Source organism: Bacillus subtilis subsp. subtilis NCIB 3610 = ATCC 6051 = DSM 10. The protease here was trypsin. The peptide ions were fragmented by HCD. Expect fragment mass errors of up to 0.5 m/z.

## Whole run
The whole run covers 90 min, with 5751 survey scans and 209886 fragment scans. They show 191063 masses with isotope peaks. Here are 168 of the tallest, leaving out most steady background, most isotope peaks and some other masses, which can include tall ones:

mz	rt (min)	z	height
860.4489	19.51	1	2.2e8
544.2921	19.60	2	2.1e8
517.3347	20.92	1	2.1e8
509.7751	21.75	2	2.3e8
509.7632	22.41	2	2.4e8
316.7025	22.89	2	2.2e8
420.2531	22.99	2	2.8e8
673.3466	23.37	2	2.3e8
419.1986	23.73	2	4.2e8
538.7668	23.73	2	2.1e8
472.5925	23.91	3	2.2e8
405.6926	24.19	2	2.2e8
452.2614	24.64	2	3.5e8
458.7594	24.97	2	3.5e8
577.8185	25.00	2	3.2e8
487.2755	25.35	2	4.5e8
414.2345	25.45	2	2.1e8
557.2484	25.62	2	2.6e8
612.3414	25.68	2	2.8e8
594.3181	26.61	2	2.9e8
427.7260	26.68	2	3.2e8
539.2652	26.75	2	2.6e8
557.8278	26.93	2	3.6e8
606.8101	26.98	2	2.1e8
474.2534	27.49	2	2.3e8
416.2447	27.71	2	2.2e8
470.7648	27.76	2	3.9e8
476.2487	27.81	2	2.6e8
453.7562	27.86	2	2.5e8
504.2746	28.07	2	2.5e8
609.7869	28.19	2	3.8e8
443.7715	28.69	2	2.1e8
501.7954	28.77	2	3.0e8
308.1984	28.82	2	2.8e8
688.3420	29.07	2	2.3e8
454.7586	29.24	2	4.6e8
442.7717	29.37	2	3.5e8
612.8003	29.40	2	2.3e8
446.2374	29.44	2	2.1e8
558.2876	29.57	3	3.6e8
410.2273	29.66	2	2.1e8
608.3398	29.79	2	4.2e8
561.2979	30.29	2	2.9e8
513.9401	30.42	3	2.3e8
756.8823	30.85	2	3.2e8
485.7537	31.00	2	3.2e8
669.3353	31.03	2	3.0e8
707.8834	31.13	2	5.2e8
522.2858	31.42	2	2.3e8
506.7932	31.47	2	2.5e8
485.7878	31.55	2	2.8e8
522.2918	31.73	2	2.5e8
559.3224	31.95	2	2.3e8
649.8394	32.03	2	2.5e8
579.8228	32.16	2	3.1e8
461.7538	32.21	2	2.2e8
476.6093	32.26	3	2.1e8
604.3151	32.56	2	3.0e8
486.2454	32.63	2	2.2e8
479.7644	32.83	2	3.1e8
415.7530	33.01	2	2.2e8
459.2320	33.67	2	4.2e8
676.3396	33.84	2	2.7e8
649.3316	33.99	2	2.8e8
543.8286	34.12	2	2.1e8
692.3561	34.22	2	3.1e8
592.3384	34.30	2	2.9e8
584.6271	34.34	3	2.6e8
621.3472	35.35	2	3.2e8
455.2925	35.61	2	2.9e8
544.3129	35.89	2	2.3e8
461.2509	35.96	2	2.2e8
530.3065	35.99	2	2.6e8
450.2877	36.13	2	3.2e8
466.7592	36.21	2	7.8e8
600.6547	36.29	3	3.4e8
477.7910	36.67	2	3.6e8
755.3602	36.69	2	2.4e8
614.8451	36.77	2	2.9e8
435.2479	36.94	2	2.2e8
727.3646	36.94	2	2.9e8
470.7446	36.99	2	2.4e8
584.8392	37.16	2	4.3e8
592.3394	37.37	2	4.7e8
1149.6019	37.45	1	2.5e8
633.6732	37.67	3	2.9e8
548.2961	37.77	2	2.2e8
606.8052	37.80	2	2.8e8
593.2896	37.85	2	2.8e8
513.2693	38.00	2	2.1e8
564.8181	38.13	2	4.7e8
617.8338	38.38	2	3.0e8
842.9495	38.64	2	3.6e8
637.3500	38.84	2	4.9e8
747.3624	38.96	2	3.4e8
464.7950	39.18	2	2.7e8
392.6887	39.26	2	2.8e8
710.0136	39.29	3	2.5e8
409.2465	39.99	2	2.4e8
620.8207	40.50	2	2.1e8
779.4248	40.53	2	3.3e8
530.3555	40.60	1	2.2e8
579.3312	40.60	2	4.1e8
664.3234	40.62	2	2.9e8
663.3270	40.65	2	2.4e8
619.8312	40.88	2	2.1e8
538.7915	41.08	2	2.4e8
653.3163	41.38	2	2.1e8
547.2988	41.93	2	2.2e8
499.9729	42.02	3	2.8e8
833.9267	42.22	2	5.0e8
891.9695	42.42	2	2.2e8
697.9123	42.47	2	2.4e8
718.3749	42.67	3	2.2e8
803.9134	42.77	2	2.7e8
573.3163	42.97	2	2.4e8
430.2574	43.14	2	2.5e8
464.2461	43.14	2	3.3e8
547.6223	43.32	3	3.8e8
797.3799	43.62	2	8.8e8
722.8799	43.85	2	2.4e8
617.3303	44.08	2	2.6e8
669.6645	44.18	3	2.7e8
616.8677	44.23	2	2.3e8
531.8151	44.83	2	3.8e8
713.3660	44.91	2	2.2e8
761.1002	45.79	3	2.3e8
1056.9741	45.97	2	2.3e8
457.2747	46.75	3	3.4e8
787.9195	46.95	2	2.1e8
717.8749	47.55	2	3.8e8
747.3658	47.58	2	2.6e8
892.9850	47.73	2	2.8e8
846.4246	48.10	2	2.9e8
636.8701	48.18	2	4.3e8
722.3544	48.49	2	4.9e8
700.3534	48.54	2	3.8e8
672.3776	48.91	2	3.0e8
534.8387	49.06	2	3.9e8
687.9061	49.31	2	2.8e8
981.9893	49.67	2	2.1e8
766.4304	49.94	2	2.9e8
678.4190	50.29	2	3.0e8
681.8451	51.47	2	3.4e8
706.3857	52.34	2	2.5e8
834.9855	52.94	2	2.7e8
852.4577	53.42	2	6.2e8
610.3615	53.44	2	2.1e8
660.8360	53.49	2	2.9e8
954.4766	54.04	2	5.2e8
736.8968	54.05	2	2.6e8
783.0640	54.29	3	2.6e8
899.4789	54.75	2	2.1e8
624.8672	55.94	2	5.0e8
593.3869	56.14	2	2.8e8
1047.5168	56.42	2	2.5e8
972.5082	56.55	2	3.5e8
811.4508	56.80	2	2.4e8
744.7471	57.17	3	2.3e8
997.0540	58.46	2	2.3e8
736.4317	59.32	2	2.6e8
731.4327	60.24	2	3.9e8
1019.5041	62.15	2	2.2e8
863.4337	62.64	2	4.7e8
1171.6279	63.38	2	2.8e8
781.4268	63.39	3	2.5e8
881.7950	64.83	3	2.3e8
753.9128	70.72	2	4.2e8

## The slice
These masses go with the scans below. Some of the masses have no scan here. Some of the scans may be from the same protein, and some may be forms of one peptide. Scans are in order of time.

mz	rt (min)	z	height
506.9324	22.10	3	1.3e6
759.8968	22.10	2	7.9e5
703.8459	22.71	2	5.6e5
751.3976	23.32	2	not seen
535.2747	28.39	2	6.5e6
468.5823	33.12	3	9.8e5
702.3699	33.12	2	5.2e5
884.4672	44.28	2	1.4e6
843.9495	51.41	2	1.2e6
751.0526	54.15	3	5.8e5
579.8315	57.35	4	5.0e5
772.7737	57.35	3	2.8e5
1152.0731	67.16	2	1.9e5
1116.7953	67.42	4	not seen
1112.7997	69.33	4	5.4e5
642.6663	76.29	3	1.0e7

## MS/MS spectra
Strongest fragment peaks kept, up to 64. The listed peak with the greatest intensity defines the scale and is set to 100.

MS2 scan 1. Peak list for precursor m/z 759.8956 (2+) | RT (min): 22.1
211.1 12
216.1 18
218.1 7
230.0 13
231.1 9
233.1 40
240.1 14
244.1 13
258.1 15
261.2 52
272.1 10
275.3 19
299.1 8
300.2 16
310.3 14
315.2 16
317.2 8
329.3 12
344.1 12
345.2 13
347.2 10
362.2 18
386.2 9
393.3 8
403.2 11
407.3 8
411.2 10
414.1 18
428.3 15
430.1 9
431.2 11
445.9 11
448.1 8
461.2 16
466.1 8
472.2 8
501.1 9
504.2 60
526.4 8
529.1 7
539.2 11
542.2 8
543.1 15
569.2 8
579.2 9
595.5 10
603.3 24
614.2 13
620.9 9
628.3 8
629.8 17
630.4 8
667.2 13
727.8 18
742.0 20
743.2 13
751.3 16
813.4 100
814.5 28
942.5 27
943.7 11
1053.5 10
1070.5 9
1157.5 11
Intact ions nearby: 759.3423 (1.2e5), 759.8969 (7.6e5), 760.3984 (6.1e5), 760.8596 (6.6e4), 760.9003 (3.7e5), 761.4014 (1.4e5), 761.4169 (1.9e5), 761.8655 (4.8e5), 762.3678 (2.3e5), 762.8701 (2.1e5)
Sequences that fit:
1) METSQEPLVTQKK | confident, 99%
Protein: Probable multidrug resistance protein YoeA (yoeA, O34474)
Fragment assignments: y2 = 275.3, y3 = 403.2, y4 = 504.2, y5 = 603.3, y7 = 813.4, y7^2+ = 407.3, y8 = 942.5, y8^2+ = 472.2, y9 = 1070.5, y10 = 1157.5, y11^2+ = 629.8, b2 = 261.2, b3 = 362.2, y2-NH3 = 258.1, y3-NH3 = 386.2, y9-NH3 = 1053.5, b3-H2O = 344.1, b4-H2O = 431.2, a2 = 233.1, y7 iso1 = 814.5

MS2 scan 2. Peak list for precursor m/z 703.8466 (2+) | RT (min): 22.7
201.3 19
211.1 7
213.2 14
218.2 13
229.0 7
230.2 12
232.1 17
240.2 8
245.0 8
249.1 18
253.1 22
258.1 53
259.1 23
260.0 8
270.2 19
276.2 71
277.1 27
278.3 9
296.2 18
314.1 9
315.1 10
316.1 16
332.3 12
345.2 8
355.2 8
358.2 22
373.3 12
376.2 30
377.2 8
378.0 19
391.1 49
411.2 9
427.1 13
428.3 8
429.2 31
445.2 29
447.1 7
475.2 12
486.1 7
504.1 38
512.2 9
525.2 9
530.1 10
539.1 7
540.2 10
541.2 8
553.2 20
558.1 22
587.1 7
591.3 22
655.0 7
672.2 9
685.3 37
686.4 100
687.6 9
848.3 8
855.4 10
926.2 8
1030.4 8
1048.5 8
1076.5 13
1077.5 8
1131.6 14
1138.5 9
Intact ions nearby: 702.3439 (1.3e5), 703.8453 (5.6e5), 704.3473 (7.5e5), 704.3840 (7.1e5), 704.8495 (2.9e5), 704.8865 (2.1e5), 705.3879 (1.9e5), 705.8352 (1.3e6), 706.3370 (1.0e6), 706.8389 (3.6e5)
Sequences that fit:
1) M[Oxidation]ETSQEPLVTQK | fairly confident, 90%
Protein: Probable multidrug resistance protein YoeA (yoeA, O34474)
Fragment assignments: y3 = 376.2, y4 = 475.2, y6 = 685.3, b3 = 378.0, y2-NH3 = 258.1, y3-H2O = 358.2, b4-H2O = 447.1, a2 = 249.1, y3 iso1 = 377.2

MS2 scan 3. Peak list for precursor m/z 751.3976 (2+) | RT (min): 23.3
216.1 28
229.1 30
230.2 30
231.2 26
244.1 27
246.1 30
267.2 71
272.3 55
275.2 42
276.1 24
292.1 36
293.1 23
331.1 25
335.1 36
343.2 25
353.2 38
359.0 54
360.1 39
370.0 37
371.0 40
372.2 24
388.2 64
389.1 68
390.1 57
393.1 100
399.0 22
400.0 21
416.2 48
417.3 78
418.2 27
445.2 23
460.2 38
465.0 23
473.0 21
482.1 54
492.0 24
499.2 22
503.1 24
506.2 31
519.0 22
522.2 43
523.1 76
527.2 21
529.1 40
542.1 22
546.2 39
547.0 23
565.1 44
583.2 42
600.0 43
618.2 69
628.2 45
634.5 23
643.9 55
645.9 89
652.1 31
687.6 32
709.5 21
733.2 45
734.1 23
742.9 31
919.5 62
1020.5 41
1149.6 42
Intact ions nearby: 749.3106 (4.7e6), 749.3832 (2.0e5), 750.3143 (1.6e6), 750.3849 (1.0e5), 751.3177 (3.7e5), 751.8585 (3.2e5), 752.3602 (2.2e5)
Sequences that fit:
1) SQHETPLYTGLKK | fairly confident, 90%
Protein: Arginine decarboxylase (speA, P21885)
Fragment assignments: y2 = 275.2, y3 = 388.2, y4 = 445.2, y6 = 709.5, y8 = 919.5, y9 = 1020.5, y10 = 1149.6, y11^2+ = 643.9, b2 = 216.1, b3 = 353.2, b4 = 482.1, b5 = 583.2, b3-H2O = 335.1

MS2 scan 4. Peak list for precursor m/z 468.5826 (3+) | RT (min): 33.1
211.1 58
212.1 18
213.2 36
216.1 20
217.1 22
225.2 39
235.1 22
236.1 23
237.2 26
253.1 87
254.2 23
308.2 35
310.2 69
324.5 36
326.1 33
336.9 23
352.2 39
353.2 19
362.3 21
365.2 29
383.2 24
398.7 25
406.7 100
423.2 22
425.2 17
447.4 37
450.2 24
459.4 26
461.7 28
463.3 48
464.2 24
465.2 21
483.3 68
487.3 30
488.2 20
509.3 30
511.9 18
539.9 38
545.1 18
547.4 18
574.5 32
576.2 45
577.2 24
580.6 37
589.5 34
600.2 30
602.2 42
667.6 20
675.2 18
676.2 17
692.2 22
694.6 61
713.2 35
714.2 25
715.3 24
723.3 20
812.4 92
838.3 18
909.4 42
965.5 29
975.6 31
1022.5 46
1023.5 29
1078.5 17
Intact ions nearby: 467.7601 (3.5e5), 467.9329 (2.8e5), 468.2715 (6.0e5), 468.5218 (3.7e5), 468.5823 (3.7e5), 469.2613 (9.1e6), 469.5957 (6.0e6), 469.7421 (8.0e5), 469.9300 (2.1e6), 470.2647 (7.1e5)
Sequences that fit:
1) GQPVIADYHIYK | confident, 99%
Protein: Deoxyguanosine kinase (dgk, P37530)
Fragment assignments: y2 = 310.2, y3 = 423.2, y5 = 723.3, y5^2+ = 362.3, y6 = 838.3, y7 = 909.4, y8 = 1022.5, y8^2+ = 511.9, b4-NH3 = 365.2, y8 iso1 = 1023.5

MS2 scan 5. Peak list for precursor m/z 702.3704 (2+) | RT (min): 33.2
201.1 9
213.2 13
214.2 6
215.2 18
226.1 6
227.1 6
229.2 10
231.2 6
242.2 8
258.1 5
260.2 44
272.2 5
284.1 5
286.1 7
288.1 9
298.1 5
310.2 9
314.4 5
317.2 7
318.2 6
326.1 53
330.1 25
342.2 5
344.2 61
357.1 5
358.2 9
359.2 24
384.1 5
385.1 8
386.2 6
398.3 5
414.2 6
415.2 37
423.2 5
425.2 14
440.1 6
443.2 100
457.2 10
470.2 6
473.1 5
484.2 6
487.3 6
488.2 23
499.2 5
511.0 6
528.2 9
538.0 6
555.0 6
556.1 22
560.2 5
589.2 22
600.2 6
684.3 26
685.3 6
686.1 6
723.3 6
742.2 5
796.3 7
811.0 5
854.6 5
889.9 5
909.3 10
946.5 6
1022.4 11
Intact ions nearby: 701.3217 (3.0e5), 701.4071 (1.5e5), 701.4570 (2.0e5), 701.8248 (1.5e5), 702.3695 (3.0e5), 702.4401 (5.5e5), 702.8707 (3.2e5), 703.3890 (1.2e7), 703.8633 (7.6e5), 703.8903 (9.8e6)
Same neutral mass as scan 4, at another charge and at about the same time. Shared peaks include that scan's y2, y3, y5, y7 and y8.
Sequences that fit:
1) GQPVIADYHIYK | fairly confident, 90%
Protein: Deoxyguanosine kinase (dgk, P37530)
Fragment assignments: y2 = 310.2, y3 = 423.2, y4 = 560.2, y5 = 723.3, y7 = 909.3, y8 = 1022.4

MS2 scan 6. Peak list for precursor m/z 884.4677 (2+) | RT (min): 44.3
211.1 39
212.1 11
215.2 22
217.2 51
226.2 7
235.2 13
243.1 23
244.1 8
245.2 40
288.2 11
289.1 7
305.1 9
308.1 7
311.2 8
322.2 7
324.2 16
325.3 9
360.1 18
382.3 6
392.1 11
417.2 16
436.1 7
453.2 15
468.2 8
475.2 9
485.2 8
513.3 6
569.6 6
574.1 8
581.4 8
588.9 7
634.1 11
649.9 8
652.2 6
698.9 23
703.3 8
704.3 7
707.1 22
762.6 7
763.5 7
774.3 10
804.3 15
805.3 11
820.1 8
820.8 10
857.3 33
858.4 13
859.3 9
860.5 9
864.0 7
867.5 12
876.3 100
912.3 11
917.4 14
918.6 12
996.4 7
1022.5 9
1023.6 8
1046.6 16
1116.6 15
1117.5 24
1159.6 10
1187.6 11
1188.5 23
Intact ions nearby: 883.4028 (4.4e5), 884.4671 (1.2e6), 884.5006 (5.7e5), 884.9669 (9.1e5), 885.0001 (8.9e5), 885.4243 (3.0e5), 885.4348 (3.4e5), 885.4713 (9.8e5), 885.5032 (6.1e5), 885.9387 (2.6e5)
Sequences that fit: unknown

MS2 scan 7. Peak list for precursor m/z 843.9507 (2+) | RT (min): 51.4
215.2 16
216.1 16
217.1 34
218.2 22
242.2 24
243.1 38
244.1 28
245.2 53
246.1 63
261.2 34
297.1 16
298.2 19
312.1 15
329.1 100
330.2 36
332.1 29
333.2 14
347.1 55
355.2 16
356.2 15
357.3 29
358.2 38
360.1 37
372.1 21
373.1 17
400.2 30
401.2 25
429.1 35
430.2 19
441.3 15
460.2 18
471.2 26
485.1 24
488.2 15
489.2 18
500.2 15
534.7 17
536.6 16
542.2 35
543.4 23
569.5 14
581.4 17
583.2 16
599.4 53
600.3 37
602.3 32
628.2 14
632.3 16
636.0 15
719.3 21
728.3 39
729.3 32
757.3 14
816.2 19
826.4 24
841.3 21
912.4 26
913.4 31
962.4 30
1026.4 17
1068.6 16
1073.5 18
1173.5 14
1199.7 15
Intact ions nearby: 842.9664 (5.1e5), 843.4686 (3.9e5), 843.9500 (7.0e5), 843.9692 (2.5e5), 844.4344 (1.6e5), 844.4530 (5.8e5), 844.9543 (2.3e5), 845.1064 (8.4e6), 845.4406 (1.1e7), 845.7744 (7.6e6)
Sequences that fit:
1) MNTAPFIAIEGPIGAGK | confident, 98%
Protein: Deoxyguanosine kinase (dgk, P37530)
Fragment assignments: y4 = 332.1, y6 = 542.2, y7 = 599.4, y8 = 728.3, y9 = 841.3, y10 = 912.4, b2 = 246.1, b3 = 347.1, b3-H2O = 329.1, b4-H2O = 400.2, b7-H2O = 757.3

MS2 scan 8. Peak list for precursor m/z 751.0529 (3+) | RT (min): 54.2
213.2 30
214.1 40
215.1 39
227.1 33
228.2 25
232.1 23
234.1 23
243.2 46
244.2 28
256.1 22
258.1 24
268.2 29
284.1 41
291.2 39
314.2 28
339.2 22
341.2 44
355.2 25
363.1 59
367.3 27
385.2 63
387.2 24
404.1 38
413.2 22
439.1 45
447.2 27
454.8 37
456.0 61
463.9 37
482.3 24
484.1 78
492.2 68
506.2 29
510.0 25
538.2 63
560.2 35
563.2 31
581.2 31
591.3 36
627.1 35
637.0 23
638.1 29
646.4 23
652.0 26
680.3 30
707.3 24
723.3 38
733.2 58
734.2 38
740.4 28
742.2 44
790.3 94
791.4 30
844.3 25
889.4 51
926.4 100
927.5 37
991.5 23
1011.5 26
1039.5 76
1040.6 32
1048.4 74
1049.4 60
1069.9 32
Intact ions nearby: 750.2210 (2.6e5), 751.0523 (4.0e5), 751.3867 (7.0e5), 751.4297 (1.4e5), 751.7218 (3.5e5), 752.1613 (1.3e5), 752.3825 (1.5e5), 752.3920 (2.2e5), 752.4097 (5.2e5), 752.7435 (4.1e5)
Sequences that fit:
1) DRLNQIEGIYC[Carbamidomethyl]VGSEILGSK | confident, 99%
Protein: Arginine decarboxylase (speA, P21885)
Fragment assignments: y2 = 234.1, y3 = 291.2, y4 = 404.1, y6 = 646.4, y7 = 733.2, y7^2+ = 367.3, y8 = 790.3, y9 = 889.4, b3 = 385.2, b5 = 627.1, b5^2+ = 314.2, b6 = 740.4, b8 = 926.4, b8^2+ = 463.9, b9 = 1039.5, y4-NH3 = 387.2, a9 = 1011.5, y8 iso1 = 791.4, b8 iso1 = 927.5, b9 iso1 = 1040.6

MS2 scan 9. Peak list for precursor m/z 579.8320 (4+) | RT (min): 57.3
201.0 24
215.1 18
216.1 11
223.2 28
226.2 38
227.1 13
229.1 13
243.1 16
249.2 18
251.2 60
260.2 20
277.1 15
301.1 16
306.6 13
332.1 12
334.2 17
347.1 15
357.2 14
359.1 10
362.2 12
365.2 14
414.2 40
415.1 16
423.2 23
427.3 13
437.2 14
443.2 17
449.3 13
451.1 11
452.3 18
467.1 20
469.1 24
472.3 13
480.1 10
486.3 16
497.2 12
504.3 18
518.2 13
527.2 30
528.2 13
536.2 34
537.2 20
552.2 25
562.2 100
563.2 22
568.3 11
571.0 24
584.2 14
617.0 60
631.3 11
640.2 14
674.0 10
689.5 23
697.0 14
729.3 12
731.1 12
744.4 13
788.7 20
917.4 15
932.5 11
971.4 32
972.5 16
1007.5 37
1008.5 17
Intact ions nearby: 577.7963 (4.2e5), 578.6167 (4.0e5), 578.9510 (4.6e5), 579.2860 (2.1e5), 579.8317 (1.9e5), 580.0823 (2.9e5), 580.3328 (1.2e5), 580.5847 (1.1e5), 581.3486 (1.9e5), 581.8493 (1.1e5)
Sequences that fit:
1) IYHLLTDDLPKPNFIIYIK | confident, 99%
Protein: Deoxyguanosine kinase (dgk, P37530)
Fragment assignments: y2 = 260.2, y3 = 423.2, y4 = 536.2, y8 = 1007.5, y8^2+ = 504.3, y9^2+ = 568.3, y10^2+ = 617.0, y12^2+ = 731.1, b2 = 277.1, b3 = 414.2, b4 = 527.2, b8 = 971.4, b8^2+ = 486.3, y2-NH3 = 243.1, a2 = 249.2, b3 iso1 = 415.1, b4 iso1 = 528.2, b8 iso1 = 972.5, y8 iso1 = 1008.5

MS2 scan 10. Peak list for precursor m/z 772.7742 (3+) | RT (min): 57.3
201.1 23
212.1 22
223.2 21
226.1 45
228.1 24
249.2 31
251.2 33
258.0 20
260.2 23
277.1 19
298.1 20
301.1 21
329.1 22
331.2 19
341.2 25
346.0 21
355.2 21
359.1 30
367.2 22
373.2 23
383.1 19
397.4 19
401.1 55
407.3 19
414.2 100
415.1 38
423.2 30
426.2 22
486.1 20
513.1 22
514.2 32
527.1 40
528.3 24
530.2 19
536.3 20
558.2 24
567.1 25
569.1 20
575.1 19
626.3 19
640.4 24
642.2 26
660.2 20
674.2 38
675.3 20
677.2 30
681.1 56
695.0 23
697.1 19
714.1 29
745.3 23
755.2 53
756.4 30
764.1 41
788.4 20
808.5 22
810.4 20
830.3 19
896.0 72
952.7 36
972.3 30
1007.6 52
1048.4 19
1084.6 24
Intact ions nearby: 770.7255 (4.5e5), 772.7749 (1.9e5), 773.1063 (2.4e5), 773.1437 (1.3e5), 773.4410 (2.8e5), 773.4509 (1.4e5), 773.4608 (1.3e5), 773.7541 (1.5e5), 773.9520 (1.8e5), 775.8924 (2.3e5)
The same neutral mass as scan 9, in a different charge state and at about the same time. Shared peaks include that scan's b2, b3, b4, b8^2+, y2, y3, y4 and y8.
Sequences that fit:
1) IYHLLTDDLPKPNFIIYIK | confident, 99%
Protein: Deoxyguanosine kinase (dgk, P37530)
Fragment assignments: y2 = 260.2, y3 = 423.2, y3^2+ = 212.1, y4 = 536.3, y8 = 1007.6, y13^2+ = 788.4, y17^3+ = 681.1, b2 = 277.1, b3 = 414.2, b4 = 527.1, b5 = 640.4, b8^2+ = 486.1, b9 = 1084.6, b12-H2O^2+ = 695.0, a2 = 249.2, b3 iso1 = 415.1

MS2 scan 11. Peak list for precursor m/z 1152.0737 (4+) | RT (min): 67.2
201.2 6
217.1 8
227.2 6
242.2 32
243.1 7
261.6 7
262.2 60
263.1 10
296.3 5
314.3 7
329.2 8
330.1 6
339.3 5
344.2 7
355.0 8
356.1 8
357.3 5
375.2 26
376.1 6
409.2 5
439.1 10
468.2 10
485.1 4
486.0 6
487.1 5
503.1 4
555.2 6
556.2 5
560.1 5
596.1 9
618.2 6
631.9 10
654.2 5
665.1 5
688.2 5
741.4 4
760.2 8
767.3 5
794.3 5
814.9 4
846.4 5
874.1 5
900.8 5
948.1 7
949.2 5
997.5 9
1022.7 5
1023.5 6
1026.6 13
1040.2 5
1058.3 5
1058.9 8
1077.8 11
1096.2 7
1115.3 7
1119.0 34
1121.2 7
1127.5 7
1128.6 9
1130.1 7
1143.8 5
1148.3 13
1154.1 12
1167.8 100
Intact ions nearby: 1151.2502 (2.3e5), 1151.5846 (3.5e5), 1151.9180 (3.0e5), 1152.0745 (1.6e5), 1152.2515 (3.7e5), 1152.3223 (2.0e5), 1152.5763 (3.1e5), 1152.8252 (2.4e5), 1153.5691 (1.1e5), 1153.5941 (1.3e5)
Sequences that fit:
1) FNLKPMDSEEAILQMNMLGHNFFVFTNAETNLTNVVYRR with an M+1 precursor | leaning, 80%
2) other | doubtful, 20%
Protein: Ribosome hibernation promotion factor (yvyD, P28368), if the peptide is right
Fragment assignments: b2 = 262.2, b3 = 375.2, b7 = 846.4, b10^2+ = 596.1, b11^2+ = 631.9, b3 iso1 = 376.1

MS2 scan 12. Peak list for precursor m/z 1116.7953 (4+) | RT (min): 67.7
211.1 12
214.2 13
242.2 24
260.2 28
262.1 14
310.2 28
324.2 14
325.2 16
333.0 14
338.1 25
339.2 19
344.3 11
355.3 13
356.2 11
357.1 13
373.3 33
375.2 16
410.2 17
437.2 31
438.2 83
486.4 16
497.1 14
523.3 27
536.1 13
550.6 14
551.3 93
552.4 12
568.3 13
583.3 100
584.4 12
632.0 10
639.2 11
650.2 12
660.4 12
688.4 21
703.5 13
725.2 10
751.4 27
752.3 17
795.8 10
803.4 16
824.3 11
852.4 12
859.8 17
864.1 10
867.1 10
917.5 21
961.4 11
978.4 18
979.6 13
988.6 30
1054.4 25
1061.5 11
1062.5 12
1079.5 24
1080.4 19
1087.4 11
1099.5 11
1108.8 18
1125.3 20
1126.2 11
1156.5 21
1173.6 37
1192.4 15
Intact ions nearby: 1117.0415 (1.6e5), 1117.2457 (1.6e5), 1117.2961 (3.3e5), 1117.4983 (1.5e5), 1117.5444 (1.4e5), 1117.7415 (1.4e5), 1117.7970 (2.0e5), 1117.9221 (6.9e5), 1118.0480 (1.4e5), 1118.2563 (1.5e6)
Sequences that fit:
1) FNLKPMDSEEAILQM[Oxidation]NMLGHNFFVFTNAETNLTNVVYR | tentative, 45%
2) FNLKPMDSEEAILQMNM[Oxidation]LGHNFFVFTNAETNLTNVVYR | tentative, 40%
Same sequence; the site is what is uncertain.
Protein: Ribosome hibernation promotion factor (yvyD, P28368)
Fragment assignments (first sequence): y2 = 338.1, y3 = 437.2, y4 = 536.1, y5 = 650.2, y6 = 751.4, y8 = 978.4, y9 = 1079.5, b2 = 262.1, b3 = 375.2, b12^2+ = 688.4, y8-NH3 = 961.4, b3-H2O = 357.1, b5-NH3 = 583.3, b18^2+ or y9-H2O = 1061.5, b5-NH3 iso1 = 584.4, y9 iso1 = 1080.4

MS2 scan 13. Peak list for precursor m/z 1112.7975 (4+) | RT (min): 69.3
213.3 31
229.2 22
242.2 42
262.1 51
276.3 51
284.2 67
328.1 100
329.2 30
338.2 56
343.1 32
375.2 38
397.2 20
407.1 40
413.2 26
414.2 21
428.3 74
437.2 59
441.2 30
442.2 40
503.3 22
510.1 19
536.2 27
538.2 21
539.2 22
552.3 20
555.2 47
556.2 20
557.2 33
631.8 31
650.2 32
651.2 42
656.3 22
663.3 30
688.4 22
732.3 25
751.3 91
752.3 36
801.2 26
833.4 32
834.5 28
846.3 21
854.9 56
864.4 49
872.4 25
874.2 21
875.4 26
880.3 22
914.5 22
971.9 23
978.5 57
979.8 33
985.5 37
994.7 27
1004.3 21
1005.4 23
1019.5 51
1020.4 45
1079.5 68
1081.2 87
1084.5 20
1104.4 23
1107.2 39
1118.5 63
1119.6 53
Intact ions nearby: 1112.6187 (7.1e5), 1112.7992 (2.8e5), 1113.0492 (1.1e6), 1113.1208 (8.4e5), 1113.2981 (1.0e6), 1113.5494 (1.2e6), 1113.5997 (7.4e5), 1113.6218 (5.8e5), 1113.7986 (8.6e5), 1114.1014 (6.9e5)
Sequences that fit:
1) FNLKPMDSEEAILQMNMLGHNFFVFTNAETNLTNVVYR | confident, 99%
Protein: Ribosome hibernation promotion factor (yvyD, P28368)
Fragment assignments: y2 = 338.2, y3 = 437.2, y4 = 536.2, y5 = 650.2, y6 = 751.3, y7 = 864.4, y8 = 978.5, y9 = 1079.5, b2 = 262.1, b3 = 375.2, b4 = 503.3, b7 = 846.3, b11^2+ = 631.8, b12^2+ = 688.4, y6 iso1 = 752.3

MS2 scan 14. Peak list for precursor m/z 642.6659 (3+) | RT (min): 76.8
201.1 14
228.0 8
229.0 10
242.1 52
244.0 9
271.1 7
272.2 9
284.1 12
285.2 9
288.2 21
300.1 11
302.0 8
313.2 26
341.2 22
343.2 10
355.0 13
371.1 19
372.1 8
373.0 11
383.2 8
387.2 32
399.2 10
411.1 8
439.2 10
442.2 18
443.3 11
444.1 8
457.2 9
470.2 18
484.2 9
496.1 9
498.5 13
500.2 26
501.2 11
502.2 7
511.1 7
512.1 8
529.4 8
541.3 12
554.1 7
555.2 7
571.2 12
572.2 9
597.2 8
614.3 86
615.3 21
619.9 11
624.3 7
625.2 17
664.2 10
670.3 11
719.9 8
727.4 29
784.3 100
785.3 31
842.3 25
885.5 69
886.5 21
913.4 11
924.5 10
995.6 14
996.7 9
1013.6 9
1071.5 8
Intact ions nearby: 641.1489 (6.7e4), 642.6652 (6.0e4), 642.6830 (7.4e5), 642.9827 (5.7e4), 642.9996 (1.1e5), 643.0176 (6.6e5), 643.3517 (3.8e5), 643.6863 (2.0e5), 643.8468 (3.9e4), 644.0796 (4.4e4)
Sequences that fit: unknown

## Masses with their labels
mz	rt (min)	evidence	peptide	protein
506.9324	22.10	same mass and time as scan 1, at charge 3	METSQEPLVTQKK	yoeA
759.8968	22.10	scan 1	METSQEPLVTQKK	yoeA
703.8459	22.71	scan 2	M[Oxidation]ETSQEPLVTQK	yoeA
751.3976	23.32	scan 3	SQHETPLYTGLKK	speA
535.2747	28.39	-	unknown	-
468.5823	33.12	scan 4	GQPVIADYHIYK	dgk
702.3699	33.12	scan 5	GQPVIADYHIYK	dgk
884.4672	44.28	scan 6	unknown	-
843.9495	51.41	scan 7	MNTAPFIAIEGPIGAGK	dgk
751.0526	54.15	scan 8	DRLNQIEGIYC[Carbamidomethyl]VGSEILGSK	speA
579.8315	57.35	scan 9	IYHLLTDDLPKPNFIIYIK	dgk
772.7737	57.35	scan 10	IYHLLTDDLPKPNFIIYIK	dgk
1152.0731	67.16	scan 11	FNLKPMDSEEAILQMNMLGHNFFVFTNAETNLTNVVYRR with an M+1 precursor (uncertain)	yvyD, if the peptide is right
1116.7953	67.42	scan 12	FNLKPMDSEEAILQM[Oxidation]NMLGHNFFVFTNAETNLTNVVYR (site uncertain)	yvyD
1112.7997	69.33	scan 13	FNLKPMDSEEAILQMNMLGHNFFVFTNAETNLTNVVYR	yvyD
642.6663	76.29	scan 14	unknown	-

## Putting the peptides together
- Scans 1 and 2: 2 peptides of Probable multidrug resistance protein YoeA (yoeA, O34474). These scans cover residues 1-13 of its 463 residues.
- Scans 3 and 8: 2 peptides of Arginine decarboxylase (speA, P21885). These scans cover residues 2-14 and 296-315 of its 490 residues.
- Scans 4, 5, 7, 9 and 10: 3 peptides of Deoxyguanosine kinase (dgk, P37530). These scans cover residues 1-17, 80-91 and 111-129 of its 207 residues.